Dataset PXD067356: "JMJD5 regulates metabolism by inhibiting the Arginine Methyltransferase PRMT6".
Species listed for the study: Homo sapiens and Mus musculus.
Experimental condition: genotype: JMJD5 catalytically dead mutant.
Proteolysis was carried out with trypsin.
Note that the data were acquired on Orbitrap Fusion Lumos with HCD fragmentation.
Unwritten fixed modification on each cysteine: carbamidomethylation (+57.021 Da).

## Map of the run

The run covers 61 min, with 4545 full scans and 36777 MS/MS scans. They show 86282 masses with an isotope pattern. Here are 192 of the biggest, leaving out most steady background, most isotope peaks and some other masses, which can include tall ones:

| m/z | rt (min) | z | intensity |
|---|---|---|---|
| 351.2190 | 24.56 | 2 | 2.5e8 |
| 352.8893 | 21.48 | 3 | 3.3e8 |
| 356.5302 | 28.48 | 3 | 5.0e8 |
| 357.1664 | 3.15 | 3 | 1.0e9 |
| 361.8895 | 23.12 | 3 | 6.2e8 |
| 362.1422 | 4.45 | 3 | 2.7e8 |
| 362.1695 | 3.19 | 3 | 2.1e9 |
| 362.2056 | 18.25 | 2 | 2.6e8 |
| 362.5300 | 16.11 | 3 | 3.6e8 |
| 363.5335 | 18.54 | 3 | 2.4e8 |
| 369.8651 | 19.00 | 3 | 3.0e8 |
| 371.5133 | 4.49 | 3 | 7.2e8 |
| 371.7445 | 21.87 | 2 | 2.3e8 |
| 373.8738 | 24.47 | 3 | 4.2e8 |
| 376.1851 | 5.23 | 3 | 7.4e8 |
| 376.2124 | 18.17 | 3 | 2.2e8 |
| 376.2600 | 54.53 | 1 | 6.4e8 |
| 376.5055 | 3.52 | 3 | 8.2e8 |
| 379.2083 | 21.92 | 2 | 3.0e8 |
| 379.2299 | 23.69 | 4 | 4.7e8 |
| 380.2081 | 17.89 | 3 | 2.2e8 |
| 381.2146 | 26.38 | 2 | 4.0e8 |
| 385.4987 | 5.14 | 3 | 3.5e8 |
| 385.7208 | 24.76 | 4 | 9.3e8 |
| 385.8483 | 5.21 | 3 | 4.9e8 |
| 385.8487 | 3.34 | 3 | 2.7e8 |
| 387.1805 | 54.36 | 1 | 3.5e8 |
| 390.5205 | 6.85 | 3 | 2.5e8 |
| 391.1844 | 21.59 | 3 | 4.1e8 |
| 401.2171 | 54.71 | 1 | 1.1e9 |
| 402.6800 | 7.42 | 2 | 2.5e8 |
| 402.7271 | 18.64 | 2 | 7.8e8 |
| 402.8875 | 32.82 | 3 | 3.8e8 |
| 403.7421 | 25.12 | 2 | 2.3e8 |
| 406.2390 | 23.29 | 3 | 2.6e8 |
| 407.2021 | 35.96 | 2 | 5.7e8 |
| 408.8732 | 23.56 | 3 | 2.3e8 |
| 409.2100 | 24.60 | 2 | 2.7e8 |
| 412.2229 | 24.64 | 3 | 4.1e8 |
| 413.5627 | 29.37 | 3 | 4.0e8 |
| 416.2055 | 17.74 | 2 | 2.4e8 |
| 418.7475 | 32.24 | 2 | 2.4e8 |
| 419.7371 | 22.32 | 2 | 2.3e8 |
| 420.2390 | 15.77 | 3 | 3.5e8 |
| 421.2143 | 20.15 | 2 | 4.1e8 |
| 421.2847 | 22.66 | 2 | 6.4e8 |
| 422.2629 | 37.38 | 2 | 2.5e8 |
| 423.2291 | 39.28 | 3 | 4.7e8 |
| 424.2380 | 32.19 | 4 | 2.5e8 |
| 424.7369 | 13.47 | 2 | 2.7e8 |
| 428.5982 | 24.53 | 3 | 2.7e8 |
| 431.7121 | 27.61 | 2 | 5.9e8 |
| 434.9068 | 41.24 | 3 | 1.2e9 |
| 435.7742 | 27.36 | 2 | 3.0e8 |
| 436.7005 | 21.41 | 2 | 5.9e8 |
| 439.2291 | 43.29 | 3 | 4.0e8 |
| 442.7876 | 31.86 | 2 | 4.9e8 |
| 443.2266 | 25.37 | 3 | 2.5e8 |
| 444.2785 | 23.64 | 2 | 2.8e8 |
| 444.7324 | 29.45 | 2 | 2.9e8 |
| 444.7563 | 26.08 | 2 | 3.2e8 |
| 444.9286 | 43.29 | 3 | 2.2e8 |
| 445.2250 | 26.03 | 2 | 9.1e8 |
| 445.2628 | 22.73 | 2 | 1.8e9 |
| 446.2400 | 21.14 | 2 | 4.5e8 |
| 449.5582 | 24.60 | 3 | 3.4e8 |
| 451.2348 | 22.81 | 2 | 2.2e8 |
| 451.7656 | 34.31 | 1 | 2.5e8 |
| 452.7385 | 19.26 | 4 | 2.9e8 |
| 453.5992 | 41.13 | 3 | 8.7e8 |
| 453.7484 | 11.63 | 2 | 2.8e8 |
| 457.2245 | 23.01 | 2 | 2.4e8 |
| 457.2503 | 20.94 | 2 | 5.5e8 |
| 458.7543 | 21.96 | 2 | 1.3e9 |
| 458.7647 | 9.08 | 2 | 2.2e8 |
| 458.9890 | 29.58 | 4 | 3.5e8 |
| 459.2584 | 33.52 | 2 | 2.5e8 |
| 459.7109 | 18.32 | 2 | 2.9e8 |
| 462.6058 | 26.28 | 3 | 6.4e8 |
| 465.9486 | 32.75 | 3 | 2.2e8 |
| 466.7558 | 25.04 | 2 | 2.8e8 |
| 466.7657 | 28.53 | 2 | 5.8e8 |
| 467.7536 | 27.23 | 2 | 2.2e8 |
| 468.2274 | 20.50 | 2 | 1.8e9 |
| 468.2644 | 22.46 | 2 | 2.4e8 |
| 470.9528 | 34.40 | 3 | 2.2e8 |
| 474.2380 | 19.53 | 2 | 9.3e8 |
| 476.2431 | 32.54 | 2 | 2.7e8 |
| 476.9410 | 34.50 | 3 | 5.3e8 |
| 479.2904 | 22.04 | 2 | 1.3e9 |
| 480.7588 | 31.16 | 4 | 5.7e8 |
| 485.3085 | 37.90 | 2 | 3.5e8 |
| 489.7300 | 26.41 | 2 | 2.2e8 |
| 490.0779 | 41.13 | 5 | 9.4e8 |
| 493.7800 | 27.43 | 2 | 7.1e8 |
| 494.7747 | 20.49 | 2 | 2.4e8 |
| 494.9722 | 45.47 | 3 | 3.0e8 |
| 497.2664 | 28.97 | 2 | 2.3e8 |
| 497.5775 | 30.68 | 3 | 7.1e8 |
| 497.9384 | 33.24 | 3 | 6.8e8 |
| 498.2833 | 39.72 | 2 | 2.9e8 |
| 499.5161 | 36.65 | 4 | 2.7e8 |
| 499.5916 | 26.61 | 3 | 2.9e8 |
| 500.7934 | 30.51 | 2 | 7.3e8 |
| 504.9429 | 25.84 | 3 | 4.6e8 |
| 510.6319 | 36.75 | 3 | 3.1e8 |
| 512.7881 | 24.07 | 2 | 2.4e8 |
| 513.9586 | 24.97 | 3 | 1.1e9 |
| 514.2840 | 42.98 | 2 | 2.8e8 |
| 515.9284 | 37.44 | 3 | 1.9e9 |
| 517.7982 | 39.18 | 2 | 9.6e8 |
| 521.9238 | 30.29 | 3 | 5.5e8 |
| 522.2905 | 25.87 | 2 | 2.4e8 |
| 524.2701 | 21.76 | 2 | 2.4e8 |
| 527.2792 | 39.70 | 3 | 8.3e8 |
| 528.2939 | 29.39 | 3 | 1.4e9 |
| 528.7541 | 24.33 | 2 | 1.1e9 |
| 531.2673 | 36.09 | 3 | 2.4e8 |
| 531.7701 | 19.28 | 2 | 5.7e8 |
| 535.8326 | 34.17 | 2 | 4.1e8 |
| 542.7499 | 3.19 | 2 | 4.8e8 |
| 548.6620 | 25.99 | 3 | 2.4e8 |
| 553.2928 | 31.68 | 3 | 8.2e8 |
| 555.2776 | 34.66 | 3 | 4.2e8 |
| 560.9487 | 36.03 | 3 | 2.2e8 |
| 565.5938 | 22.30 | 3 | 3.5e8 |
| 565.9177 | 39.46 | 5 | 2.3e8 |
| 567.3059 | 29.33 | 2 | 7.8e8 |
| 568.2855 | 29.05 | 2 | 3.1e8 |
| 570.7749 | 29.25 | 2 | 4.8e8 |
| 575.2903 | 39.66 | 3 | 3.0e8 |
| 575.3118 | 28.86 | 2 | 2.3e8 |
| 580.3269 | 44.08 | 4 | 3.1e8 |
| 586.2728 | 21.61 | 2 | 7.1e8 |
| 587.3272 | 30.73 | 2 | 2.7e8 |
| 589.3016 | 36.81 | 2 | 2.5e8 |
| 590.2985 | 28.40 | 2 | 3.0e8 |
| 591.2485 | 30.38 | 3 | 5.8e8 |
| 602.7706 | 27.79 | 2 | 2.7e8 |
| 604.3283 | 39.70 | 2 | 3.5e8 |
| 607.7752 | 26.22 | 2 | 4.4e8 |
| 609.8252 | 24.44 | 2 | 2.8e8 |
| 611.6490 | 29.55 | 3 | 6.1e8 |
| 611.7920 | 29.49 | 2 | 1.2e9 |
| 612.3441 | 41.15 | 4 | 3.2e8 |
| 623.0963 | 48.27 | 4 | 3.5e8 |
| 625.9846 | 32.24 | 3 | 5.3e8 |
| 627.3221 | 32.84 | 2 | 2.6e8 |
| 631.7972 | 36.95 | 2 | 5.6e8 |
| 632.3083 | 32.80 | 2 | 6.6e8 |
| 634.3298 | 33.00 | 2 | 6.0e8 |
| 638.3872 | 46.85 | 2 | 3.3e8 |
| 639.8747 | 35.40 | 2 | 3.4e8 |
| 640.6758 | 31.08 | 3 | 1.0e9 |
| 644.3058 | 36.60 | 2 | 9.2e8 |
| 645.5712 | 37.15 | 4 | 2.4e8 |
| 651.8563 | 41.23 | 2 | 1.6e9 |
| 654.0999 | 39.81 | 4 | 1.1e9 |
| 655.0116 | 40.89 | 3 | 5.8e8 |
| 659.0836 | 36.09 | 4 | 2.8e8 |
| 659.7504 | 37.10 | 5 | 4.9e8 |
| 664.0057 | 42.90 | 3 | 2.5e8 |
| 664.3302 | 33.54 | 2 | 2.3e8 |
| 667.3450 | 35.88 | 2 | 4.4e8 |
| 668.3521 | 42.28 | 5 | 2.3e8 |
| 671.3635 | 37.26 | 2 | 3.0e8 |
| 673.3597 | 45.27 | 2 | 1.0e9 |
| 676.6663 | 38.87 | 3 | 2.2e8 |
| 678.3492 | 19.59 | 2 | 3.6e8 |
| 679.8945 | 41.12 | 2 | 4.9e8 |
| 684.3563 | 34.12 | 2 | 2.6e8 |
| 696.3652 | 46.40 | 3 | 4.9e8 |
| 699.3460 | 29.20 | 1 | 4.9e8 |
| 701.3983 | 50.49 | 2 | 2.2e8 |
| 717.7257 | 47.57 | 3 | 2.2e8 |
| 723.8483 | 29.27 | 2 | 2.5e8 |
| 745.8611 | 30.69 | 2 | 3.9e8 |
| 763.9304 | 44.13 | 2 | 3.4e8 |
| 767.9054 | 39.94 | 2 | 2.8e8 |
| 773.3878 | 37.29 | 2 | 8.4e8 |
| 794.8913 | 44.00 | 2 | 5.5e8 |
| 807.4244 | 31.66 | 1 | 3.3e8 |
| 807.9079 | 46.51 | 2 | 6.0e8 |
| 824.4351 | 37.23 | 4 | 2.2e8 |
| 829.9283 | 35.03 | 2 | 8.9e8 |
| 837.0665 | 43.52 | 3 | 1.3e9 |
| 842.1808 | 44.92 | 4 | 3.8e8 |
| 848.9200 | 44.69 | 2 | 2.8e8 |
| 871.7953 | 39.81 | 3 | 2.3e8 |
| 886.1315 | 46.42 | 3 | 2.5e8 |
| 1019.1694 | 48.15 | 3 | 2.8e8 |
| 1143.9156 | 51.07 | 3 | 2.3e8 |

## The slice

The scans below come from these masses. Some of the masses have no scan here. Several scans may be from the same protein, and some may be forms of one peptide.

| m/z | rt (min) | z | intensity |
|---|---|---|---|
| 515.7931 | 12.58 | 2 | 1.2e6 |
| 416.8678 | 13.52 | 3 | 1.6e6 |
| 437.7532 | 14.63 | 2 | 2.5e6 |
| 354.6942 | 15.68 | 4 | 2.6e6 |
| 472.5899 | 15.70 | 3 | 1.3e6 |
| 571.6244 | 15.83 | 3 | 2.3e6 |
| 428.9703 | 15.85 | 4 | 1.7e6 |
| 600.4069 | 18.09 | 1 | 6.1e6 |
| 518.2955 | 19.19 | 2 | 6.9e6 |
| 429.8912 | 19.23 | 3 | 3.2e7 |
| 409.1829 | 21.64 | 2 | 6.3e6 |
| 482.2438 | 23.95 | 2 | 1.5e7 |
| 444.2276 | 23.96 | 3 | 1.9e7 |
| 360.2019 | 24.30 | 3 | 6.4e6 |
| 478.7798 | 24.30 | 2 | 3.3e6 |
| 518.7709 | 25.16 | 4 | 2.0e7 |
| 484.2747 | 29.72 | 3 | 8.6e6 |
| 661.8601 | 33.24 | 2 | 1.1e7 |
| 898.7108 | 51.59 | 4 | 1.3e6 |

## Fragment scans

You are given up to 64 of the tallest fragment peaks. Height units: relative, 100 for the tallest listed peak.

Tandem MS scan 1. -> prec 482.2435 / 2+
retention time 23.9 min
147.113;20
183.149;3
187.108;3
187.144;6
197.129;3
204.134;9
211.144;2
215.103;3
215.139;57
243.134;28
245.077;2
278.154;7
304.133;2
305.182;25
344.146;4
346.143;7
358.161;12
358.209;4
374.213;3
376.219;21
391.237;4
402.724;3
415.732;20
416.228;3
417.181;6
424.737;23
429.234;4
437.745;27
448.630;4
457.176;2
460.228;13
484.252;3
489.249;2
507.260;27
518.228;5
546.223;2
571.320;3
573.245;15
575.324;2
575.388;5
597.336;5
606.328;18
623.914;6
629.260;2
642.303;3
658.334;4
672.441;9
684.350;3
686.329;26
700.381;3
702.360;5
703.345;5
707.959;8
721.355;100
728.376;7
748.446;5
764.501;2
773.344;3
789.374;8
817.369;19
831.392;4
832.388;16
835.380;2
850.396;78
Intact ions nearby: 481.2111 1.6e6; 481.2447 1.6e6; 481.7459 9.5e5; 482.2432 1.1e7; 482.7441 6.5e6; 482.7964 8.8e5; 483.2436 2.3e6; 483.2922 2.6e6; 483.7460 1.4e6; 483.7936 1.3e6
Assignments: y1 +K (147.11) | y2 +G (204.13) | y3 +T (305.18) | y4 +A (376.22) | y5 +M (507.26) | y6 +V (606.33) | y7 +D (721.36) | y8 +E (850.40) | b2 +IE (243.13) | b3 +D (358.16) | b8 (817.37) | y2-NH3 (187.11) | y4-H2O (358.21) | y5-H2O (489.25) | y7-H2O (703.35) | y8-H2O (832.39) | a2 (215.14) | DV internal (215.10) | ED internal (245.08) | MAT internal (304.13) | EDV internal (344.15) | DVM internal (346.14) | DVMA internal (417.18)
Candidate peptides:
#1 IEDVMATGK (99%)

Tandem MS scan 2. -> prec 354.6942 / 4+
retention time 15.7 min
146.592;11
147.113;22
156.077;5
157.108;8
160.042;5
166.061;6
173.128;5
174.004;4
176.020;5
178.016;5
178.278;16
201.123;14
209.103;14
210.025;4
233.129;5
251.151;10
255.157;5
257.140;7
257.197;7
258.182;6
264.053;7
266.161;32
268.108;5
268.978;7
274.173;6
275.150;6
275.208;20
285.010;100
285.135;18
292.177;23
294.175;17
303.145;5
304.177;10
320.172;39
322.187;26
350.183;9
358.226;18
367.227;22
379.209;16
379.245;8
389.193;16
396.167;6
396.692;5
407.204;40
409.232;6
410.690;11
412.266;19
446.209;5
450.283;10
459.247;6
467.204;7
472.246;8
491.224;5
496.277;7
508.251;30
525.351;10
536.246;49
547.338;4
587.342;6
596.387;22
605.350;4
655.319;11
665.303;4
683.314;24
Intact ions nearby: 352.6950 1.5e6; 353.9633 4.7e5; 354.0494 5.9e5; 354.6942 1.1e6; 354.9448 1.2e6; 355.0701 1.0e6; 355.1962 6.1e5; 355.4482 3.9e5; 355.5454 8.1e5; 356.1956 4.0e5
Assignments: y1 +K (147.11) | y2 +K (275.21) | y3 +H (412.27) | y4 +L (525.35) | y5 +A (596.39) | y6²⁺ +H (367.23) | y7³⁺ +F (294.18) | b2 +RY (320.17) | b3 +S (407.20) | b4 +E (536.25) | b5 +F (683.31) | b6²⁺ +H (410.69) | b7²⁺ +A (446.21) | y2-H2O (257.20) | y2-NH3 (258.18) | y8-H2O²⁺ (496.28) | b2-NH3 (303.15) | b3-H2O (389.19) | b5-H2O (665.30) | a2 (292.18) | a3 (379.21) | a4 (508.25) | a5 (655.32) | HA internal (209.10) | LH internal (251.15) | FH-CO internal (257.14) | HK internal (266.16) | FH internal (285.14) | HAL internal (322.19) | LHK internal (379.25) | ALHK internal (450.28) | HALH internal (459.25)
Candidate peptides:
#1 RYSEFHALHKK (99%)

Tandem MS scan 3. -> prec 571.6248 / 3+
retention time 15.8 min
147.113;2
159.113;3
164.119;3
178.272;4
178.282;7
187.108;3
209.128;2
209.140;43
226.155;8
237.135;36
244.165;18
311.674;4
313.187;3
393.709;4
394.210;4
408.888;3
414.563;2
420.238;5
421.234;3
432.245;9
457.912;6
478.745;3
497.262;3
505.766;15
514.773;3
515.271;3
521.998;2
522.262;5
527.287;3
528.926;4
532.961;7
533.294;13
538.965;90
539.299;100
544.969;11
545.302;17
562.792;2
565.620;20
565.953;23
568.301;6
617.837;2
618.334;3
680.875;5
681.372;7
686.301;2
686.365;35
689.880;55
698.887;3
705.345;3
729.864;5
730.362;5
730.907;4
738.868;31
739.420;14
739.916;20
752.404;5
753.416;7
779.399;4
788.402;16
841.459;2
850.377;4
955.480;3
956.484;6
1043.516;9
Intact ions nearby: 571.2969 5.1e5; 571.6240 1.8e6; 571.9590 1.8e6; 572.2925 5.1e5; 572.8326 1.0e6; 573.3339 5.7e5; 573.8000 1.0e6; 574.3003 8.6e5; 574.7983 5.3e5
Assignments: y1 +K (147.11) | y2 +P (244.17) | y7 (850.38) | y12²⁺ (738.87) | y13²⁺ +V (788.40) | b2 +HV (237.14) | b5²⁺ +TQR (311.67) | b7²⁺ +LQ (432.25) | y2-H2O (226.16) | y3-H3PO4 (313.19) | y7-H3PO4 (752.40) | y12-H3PO4²⁺ (689.88) | y12-H2O²⁺ (729.86) | y12-NH3²⁺ (730.36) | y13-H3PO4²⁺ (739.42) | y13-H2O²⁺ (779.40) | b12-H3PO4²⁺ (686.37) | a2 (209.14) | p-H3PO4³⁺ (538.97) | p-H2O³⁺ (565.62) | p-NH3³⁺ (565.95) | p-H3PO4³⁺+i (539.30) | y13-H3PO4²⁺+i (739.92)
Candidate peptides:
#1 HVTQRLQPERGS(ph)PK (95%)

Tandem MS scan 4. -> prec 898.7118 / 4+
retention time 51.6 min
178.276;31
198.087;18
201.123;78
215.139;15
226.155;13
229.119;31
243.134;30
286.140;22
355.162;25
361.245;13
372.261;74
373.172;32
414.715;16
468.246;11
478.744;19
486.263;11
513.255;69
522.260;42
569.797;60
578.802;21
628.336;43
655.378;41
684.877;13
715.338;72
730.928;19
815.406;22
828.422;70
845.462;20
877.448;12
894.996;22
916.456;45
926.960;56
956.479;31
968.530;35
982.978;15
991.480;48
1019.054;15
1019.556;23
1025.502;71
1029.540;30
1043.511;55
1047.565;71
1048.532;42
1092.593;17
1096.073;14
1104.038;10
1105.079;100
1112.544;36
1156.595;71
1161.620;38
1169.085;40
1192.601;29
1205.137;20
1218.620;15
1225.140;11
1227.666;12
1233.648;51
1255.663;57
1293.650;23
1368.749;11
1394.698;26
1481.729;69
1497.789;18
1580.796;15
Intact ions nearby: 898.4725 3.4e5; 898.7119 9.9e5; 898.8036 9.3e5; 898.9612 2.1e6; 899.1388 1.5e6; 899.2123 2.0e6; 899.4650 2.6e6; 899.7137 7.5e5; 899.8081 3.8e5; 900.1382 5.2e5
Assignments: y3 +PKK (372.26) | y6 +PAD (655.38) | y7 +C (815.41) | y8 +T (916.46) | y9 +I (1029.54) | y10 +Y (1192.60) | y11 +T (1293.65) | y12 +T (1394.70) | y13 +S (1481.73) | y14 +V (1580.80) | y17²⁺ +GTN (926.96) | y18²⁺ +E (991.48) | y20²⁺ +EI (1112.54) | y21²⁺ +L (1169.09) | y22²⁺ +V (1218.62) | b4 (486.26) | b6 +ND (715.34) | b7 +I (828.42) | b7²⁺ (414.72) | b8 +Q (956.48) | b8²⁺ (478.74) | b9 +S (1043.51) | b9²⁺ (522.26) | b10 +L (1156.60) | b10²⁺ (578.80) | b11 +V (1255.66) | b11²⁺ (628.34) | b12 +L (1368.75) | b12²⁺ (684.88) | b13 +E (1497.79) | y20-NH3²⁺ (1104.04) | b9-H2O (1025.50) | b9-H2O²⁺ (513.26) | b10-H2O²⁺ (569.80) | a11 (1227.67) | SL internal (201.12) | IT internal (215.14) | PK internal (226.16) | DI internal (229.12) | LE internal (243.13)
Candidate peptides:
#1 RITDNDIQSLVLEIEGTNVSTTYITCPADPKK (99%)

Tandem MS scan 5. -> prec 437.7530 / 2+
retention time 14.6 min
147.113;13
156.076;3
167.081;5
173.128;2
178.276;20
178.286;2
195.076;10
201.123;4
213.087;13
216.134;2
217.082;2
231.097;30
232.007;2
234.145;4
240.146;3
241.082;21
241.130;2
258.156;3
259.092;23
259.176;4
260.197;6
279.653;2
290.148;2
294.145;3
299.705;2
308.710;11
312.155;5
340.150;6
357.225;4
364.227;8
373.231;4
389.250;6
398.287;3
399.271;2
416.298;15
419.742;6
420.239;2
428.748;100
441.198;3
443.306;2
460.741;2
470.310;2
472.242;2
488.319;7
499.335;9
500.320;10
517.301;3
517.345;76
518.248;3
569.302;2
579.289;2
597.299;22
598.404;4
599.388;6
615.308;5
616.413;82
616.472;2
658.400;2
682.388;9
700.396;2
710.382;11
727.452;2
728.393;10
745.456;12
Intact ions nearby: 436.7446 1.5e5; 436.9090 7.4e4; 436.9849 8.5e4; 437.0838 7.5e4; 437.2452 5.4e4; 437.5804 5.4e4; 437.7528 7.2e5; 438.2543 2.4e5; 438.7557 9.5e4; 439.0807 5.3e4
Assignments: y1 +K (147.11) | y2 +L (260.20) | y3 +R (416.30) | y4 +T (517.35) | y4²⁺ (259.18) | y5 +V (616.41) | y5²⁺ (308.71) | y6 +E (745.46) | y6²⁺ (373.23) | b2 +EE (259.09) | b5 +VTR (615.31) | b6 +L (728.39) | y3-H2O (398.29) | y3-NH3 (399.27) | y4-H2O (499.34) | y4-NH3 (500.32) | y5-H2O (598.40) | y5-NH3 (599.39) | y5-H2O²⁺ (299.71) | y6-H2O (727.45) | y6-H2O²⁺ (364.23) | b2-H2O (241.08) | b3-H2O (340.15) | b4-H2O (441.20) | b5-H2O (597.30) | b6-H2O (710.38) | a2 (231.10) | a6 (700.40) | p-H2O²⁺ (428.75) | VT-CO internal (173.13) | VT internal (201.12) | TR-H2O internal (240.15) | TR internal (258.16) | VTR internal (357.23) | VTRL internal (470.31)
Candidate peptides:
#1 EEVTRLK (99%)

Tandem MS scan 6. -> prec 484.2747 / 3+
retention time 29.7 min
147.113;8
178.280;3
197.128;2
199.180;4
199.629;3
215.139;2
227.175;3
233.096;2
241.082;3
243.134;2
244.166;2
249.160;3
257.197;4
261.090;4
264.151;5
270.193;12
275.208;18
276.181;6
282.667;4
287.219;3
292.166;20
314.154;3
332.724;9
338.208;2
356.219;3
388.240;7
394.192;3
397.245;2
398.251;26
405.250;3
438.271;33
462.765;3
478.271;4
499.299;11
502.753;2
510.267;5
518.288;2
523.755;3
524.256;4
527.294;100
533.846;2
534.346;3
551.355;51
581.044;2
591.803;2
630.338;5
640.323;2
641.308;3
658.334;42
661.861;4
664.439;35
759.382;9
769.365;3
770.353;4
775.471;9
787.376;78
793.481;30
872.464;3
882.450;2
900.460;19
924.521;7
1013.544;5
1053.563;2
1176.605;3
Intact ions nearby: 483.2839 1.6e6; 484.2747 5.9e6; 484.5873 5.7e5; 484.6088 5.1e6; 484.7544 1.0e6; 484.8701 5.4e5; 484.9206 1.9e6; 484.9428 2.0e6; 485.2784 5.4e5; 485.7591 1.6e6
Assignments: y1 +K (147.11) | y2 +K (275.21) | y3 +Y (438.27) | y4 +L (551.36) | y4²⁺ (276.18) | y5 +I (664.44) | y5²⁺ (332.72) | y6 +E (793.48) | y6²⁺ (397.25) | y7 +M (924.52) | y7²⁺ (462.77) | y8 +E (1053.56) | b2 +RL (270.19) | b3 +Q (398.25) | b3²⁺ (199.63) | b4 +E (527.29) | b4²⁺ (264.15) | b5 +M (658.33) | b6 +E (787.38) | b6²⁺ (394.19) | b7 +I (900.46) | b8 +L (1013.54) | b9 +Y (1176.61) | y2-H2O (257.20) | y6-H2O (775.47) | y6-H2O²⁺ (388.24) | b4-NH3 (510.27) | b5-H2O (640.32) | b5-NH3 (641.31) | b6-H2O (769.37) | b6-NH3 (770.35) | b7-H2O (882.45) | a4 (499.30) | a5 (630.34) | a6 (759.38) | a7 (872.46) | p-H2O³⁺ (478.27) | IL-CO internal (199.18) | EI-CO internal (215.14) | IL internal (227.18) | EM-CO internal (233.10) | EI internal (243.13) | EM internal (261.09) | YK internal (292.17) | EIL-H2O internal (338.21) | EIL internal (356.22) | LYK internal (405.25)
Candidate peptides:
#1 RLQEMEILYKK (99%)

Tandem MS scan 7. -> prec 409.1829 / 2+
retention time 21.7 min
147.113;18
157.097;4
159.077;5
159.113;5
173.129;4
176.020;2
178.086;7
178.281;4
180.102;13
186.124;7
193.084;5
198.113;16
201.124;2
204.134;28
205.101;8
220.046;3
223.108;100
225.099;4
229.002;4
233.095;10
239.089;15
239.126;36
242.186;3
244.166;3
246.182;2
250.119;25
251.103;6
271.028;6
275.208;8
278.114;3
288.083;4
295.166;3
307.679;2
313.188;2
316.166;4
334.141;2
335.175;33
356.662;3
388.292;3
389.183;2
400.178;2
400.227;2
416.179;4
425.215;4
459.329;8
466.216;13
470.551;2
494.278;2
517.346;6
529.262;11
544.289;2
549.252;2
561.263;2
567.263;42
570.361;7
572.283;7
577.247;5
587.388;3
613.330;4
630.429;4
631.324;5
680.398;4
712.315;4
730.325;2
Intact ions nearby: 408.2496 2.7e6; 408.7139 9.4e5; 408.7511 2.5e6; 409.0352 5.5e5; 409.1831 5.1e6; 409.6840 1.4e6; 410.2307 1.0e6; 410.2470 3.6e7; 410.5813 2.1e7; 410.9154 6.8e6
Assignments: y1 +K (147.11) | y2 +G (204.13) | y3 +M (335.18) | y4 +M (466.22) | y5 +T (567.26) | y6 +Y (730.33) | b2 +SY (251.10) | y2-H2O (186.12) | y4-NH3²⁺ (225.10) | y5-H2O (549.25) | y6-H2O (712.32) | y6-H2O²⁺ (356.66) | b2-H2O (233.10) | b3-H2O (334.14) | a2 (223.11) | p-H2O²⁺ (400.18)
Candidate peptides:
#1 SYTMMGK (99%)

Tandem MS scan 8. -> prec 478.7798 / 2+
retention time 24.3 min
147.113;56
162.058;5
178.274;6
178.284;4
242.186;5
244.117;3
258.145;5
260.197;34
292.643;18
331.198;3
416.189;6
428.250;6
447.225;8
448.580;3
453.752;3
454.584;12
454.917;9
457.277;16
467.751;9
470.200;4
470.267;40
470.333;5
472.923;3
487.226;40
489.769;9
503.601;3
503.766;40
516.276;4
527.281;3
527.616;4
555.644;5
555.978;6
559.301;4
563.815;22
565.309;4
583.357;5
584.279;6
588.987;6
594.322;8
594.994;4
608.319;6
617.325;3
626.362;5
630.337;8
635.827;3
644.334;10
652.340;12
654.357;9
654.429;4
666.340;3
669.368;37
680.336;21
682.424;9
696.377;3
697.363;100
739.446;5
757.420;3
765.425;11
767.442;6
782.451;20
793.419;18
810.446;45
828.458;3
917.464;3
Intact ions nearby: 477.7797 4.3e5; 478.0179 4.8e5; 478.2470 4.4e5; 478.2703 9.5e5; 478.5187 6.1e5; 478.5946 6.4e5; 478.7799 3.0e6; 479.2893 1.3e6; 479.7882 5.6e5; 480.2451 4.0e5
Assignments: y1 +K (147.11) | y2 +L (260.20) | y4 +PI (470.33) | b3 +(carb)-SRE (416.19) | b4 +A (487.23) | b4²⁺ (244.12) | b5 +P (584.28) | b5²⁺ (292.64) | b6 +I (697.36) | b7 +L (810.45) | y2-H2O (242.19) | b4-NH3 (470.20) | b6-NH3 (680.34) | b7-NH3 (793.42) | a6 (669.37) | a7 (782.45) | p-NH3²⁺ (470.27)
Candidate peptides:
#1 (carb)-SREAPILK (70%)

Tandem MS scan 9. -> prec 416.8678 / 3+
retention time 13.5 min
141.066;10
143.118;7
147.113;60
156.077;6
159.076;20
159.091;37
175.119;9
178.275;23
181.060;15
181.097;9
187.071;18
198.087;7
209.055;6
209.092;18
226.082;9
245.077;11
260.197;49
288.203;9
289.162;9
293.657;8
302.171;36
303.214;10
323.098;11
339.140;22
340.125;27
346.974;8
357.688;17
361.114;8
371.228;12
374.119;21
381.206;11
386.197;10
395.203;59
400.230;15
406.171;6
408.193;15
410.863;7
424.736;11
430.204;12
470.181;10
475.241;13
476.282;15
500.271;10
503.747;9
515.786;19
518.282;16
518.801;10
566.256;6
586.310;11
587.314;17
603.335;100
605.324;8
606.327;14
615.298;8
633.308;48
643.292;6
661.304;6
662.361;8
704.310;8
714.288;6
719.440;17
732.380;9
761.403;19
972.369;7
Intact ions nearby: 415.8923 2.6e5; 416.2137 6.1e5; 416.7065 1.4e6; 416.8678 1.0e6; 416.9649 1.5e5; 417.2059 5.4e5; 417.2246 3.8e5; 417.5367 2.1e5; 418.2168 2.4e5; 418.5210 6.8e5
Assignments: y1 +K (147.11) | y2 +I (260.20) | y4 +EE (518.28) | y5 +D (633.31) | y6 +K (761.40) | y6²⁺ (381.21) | y8²⁺ +NM (503.75) | y3-H2O (371.23) | y4-H2O (500.27) | y5-H2O (615.30) | b2-NH3 (226.08) | b3-H2O (339.14) | b3-NH3 (340.13) | b4-H2O (470.18) | b6-NH3 (714.29) | b8-NH3 (972.37) | p-H2O³⁺ (410.86) | DEE internal (374.12)
Candidate peptides:
#1 QNNMKDEEIK (99%)

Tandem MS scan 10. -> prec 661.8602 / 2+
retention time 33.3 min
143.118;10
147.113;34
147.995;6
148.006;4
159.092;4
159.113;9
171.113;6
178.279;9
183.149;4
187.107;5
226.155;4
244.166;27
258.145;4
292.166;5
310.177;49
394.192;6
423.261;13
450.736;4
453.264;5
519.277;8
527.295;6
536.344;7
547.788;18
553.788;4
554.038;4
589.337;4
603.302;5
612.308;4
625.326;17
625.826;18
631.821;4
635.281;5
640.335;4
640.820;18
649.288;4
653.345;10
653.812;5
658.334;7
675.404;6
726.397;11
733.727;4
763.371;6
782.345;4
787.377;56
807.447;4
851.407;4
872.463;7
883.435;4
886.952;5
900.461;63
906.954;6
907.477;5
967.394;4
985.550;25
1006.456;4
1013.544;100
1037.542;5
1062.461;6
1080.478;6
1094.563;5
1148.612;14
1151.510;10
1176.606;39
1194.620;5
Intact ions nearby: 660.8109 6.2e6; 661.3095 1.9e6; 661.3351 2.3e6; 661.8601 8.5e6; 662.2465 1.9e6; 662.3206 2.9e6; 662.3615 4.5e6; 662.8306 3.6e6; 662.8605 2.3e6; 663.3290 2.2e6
Compared with scan 6, this peptide measures about 128.10 Da lighter. Recurring here: scan 6's b4, b5, b6, b6²⁺, b7, b8, b9 and y1. Shifted by that mass: scan 6's y3 to 310.18 (y2 here), y4 to 423.26 (y3 here), y5 to 536.34 (y4 here).
Assignments: y1 +K (147.11) | y2 +Y (310.18) | y3 +L (423.26) | y4 +I (536.34) | b4 (527.30) | b5 +M (658.33) | b6 +E (787.38) | b6²⁺ (394.19) | b7 +I (900.46) | b7²⁺ (450.74) | b8 +L (1013.54) | b9 +Y (1176.61) | y2-H2O (292.17) | y9-H2O (1148.61) | b7-NH3 (883.44) | a7 (872.46) | a8 (985.55) | p-NH3²⁺ (653.35)
Candidate peptides:
#1 RLQEMEILYK (99%)

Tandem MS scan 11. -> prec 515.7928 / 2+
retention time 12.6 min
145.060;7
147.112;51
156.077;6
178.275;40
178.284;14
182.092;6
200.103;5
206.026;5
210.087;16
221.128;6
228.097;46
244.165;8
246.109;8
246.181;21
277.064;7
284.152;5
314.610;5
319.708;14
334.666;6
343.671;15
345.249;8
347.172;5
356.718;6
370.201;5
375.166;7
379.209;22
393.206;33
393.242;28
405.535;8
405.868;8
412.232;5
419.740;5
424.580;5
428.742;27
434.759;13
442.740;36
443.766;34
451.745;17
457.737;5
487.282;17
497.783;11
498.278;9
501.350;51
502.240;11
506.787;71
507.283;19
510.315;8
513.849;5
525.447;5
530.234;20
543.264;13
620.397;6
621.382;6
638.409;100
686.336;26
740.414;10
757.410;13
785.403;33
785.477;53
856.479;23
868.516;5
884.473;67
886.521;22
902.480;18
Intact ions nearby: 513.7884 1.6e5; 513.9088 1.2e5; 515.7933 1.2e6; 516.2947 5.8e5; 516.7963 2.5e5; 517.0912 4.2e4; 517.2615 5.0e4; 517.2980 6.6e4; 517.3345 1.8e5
Assignments: y1 +K (147.11) | y2 +V (246.18) | y3 +V (345.25) | y4 +R (501.35) | y5 +H (638.41) | y5²⁺ (319.71) | y6 +F (785.48) | y6²⁺ (393.24) | y7 +T (886.52) | y7²⁺ (443.77) | y8²⁺ +S (487.28) | b2 +GS (145.06) | b3 +T (246.11) | b5 +FH (530.23) | b6 +R (686.34) | b6²⁺ (343.67) | b7 +V (785.40) | b7²⁺ (393.21) | b8 +V (884.47) | b8²⁺ (442.74) | y5-NH3 (621.38) | y7-H2O (868.52) | y7-H2O²⁺ (434.76) | b3-H2O (228.10) | b4-H2O (375.17) | b6-H2O²⁺ (334.67) | a5 (502.24) | a7 (757.41) | a8 (856.48) | p-H2O²⁺ (506.79) | p-NH3²⁺ (507.28)
Candidate peptides:
#1 GSTFHRVVK (99%)

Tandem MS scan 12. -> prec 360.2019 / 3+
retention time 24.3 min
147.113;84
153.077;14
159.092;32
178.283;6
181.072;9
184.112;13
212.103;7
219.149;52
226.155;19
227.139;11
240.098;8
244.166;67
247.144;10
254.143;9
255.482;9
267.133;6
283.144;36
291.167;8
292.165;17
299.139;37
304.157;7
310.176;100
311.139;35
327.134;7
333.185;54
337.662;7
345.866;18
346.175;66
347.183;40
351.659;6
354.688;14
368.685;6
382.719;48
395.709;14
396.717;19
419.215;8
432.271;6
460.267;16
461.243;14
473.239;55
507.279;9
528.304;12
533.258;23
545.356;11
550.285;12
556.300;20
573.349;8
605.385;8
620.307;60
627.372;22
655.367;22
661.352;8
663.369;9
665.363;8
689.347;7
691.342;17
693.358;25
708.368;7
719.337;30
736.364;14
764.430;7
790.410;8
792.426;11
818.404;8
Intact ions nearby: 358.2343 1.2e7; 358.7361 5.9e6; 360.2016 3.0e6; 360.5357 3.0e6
Assignments: y1 +K (147.11) | y2 +P (244.17) | b1 +(carb)-H (181.07) | b4 +VRN (550.29) | b5 +W (736.36) | b5²⁺ (368.69) | y2-H2O (226.16) | y2-NH3 (227.14) | b3-NH3 (419.22) | b4-NH3 (533.26) | b4-NH3²⁺ (267.13) | b5-NH3 (719.34) | b6-NH3 (818.40) | a1 (153.08) | a5 (708.37) | VRNW internal (556.30) | immonium W (159.09)
Candidate peptides:
#1 (carb)-HVRNWVPK (80%)

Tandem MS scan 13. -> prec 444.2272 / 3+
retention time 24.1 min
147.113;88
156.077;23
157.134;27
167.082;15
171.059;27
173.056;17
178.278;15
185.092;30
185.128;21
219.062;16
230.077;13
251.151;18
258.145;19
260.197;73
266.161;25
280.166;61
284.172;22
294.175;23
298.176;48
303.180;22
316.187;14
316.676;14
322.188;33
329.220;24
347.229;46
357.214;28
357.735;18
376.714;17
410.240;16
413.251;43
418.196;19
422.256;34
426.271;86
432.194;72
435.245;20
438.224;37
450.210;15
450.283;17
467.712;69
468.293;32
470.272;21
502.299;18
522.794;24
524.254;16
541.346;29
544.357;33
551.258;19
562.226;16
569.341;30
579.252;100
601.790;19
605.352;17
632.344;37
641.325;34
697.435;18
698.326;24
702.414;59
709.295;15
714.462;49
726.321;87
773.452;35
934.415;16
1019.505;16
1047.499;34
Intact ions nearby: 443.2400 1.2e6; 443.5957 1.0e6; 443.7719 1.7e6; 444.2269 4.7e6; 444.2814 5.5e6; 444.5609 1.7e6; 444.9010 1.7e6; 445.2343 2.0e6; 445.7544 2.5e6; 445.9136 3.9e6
Assignments: y1 +K (147.11) | y2 +H (284.17) | y4 +AL (468.29) | y5 +H (605.35) | y5²⁺ (303.18) | y6²⁺ +F (376.71) | b3 +(carb)-RYS (450.21) | b4 +E (579.25) | b5 +F (726.32) | b6²⁺ +H (432.19) | b7 +A (934.42) | b7²⁺ (467.71) | b8 +L (1047.50) | b8²⁺ (524.25) | y2-H2O (266.16) | y4-H2O (450.28) | b4-NH3 (562.23) | b5-NH3 (709.30) | a4 (551.26) | a5 (698.33) | a8 (1019.51) | p-H2O³⁺ (438.22) | HAL internal (322.19)
Candidate peptides:
#1 (carb)-RYSEFHALHK (70%)

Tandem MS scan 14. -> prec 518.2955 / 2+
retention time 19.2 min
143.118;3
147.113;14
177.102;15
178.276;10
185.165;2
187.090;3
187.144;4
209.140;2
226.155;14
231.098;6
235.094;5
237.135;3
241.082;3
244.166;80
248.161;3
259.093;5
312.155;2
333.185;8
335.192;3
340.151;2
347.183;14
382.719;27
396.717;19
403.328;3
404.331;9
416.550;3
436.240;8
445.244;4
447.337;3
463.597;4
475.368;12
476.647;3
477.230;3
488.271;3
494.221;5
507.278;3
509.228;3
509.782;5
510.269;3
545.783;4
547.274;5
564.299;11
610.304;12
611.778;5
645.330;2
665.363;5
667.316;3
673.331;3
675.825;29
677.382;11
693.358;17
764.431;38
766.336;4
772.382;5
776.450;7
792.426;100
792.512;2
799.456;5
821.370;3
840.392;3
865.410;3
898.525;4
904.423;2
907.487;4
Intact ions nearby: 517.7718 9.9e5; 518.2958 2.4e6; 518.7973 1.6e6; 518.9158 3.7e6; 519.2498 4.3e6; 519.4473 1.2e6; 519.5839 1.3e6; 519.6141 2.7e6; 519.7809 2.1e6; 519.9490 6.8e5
Assignments: y1 +K (147.11) | y2 +P (244.17) | y6 (799.46) | y7 +V (898.53) | b2 +HV (237.14) | b4 +RN (507.28) | b5 +W (693.36) | b5²⁺ (347.18) | b6 +V (792.43) | b6²⁺ (396.72) | b7²⁺ +P (445.24) | y2-H2O (226.16) | b7-H2O²⁺ (436.24) | a2 (209.14) | a5 (665.36) | a6 (764.43) | p-NH3²⁺ (509.78)
Candidate peptides:
#1 HVRNWVPK (99%)
Likely interfering peptide: EEVIQTSTK, 2+, precursor 517.77. Ions: y2 (248.16) | b2 (259.09) | y3 (335.19) | y5 (564.30) | y6 (677.38) | y7 (776.45)

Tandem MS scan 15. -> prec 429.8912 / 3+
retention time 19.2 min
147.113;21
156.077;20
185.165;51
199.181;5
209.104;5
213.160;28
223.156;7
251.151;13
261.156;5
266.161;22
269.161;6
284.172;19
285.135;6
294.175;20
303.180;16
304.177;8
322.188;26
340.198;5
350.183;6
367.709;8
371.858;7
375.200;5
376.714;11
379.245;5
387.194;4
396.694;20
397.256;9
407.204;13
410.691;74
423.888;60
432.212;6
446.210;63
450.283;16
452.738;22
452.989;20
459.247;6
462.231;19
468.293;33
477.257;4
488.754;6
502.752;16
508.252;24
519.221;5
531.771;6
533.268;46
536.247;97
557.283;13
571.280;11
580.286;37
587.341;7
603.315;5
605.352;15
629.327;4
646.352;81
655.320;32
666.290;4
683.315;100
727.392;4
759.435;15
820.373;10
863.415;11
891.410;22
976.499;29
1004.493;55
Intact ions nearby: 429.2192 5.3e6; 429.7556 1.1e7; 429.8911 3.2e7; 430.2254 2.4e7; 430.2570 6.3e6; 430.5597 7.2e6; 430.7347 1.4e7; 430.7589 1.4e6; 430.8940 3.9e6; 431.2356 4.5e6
Against scan 2, the neutral mass is about 128.10 Da lighter. Recurring here: that scan's b3, b4, b5, b6²⁺, b7²⁺ and y1. Shifted by that mass, divided by the ion's charge: scan 2's y3 to 284.17 (y2 here), y4 to 397.26 (y3 here), y5 to 468.29 (y4 here), y6²⁺ to 303.18 (y5²⁺ here).
Assignments: y1 +K (147.11) | y2 +H (284.17) | y3 +L (397.26) | y4 +A (468.29) | y5 +H (605.35) | y5²⁺ (303.18) | y6²⁺ +F (376.71) | b3 +RYS (407.20) | b4 +E (536.25) | b5 +F (683.32) | b6 +H (820.37) | b6²⁺ (410.69) | b7 +A (891.41) | b7²⁺ (446.21) | b8 +L (1004.49) | b8²⁺ (502.75) | b9²⁺ +H (571.28) | y2-H2O (266.16) | y3-H2O (379.25) | y4-H2O (450.28) | y9-H2O²⁺ (557.28) | b4-NH3 (519.22) | b5-NH3 (666.29) | a4 (508.25) | a5 (655.32) | a7 (863.42) | a8 (976.50) | p-H2O³⁺ (423.89) | HA internal (209.10) | LH-CO internal (223.16) | LH internal (251.15) | FH internal (285.14) | HAL internal (322.19) | HALH internal (459.25)
Candidate peptides:
#1 RYSEFHALHK (99%)
Likely interfering peptide: VLIASNNK, 2+, precursor 429.76. Ions: b2 (213.16) | y2 (261.16) | y3 (375.20) | y4 (462.23) | y5 (533.27) | y6 (646.35) | y7 (759.44)

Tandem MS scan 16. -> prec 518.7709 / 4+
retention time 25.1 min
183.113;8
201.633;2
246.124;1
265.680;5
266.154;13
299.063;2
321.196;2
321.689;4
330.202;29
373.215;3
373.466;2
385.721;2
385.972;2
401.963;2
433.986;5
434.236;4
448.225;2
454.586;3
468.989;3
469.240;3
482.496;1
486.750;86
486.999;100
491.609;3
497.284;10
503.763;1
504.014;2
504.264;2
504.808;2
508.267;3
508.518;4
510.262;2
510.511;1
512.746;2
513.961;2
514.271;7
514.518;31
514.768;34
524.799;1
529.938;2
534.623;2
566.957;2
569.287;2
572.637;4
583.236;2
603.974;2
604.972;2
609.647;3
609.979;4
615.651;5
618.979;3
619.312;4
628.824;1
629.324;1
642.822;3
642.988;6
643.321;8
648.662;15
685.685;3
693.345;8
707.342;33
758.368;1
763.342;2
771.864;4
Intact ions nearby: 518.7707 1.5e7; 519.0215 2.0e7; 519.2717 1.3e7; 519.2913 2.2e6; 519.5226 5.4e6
Assignments: nothing assigned
Candidate peptides: no confident match

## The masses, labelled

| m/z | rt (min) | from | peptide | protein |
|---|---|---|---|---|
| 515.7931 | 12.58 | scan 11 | GSTFHRVVK | NKTR |
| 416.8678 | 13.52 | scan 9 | QNNMKDEEIK | KIF1B (or a close relative) |
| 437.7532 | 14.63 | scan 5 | EEVTRLK | KIF1B (or a close relative) |
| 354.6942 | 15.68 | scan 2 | RYSEFHALHKK | SNX24 |
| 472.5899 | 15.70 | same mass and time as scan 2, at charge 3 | RYSEFHALHKK | SNX24 |
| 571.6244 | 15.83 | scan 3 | HVTQRLQPERGS(ph)PK | ACIN1 |
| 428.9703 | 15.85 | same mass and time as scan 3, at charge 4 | HVTQRLQPERGS(ph)PK | ACIN1 |
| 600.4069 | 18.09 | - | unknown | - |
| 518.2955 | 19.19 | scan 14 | HVRNWVPK | SNX24 |
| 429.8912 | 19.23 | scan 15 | RYSEFHALHK | SNX24 (or a close relative) |
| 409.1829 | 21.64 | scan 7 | SYTMMGK | KIF1B (or a close relative) |
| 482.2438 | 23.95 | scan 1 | IEDVMATGK | KIF1B |
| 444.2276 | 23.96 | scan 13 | (carb)-RYSEFHALHK (uncertain) | SNX24 (or a close relative), if the peptide is right |
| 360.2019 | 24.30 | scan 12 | (carb)-HVRNWVPK (uncertain) | SNX24, if the peptide is right |
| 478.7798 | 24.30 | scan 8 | (carb)-SREAPILK (uncertain) | ACIN1, if the peptide is right |
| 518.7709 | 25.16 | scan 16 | unknown | - |
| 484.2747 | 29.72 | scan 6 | RLQEMEILYKK | KIF1B (or a close relative) |
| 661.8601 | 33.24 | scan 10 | RLQEMEILYK | KIF1B (or a close relative) |
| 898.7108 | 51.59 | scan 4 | RITDNDIQSLVLEIEGTNVSTTYITCPADPKK | CFAP20 |

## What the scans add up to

- Scans 1, 5, 6, 7, 9 and 10: 6 peptides of Isoform 3 of Kinesin-like protein KIF1B (KIF1B, O60333-3). These scans cover residues 104-110, 368-374, 635-645, 803-811 and 836-845 of its 1153 residues. 5 of the peptides could also come from a close relative.
- Scans 2, 14 and 15: 3 peptides of Sorting nexin-24 (SNX24, Q9Y343). These scans cover residues 38-48 and 62-69 of its 169 residues. 1 of the peptides could also come from a close relative. Scans 12 and 13 may belong here too.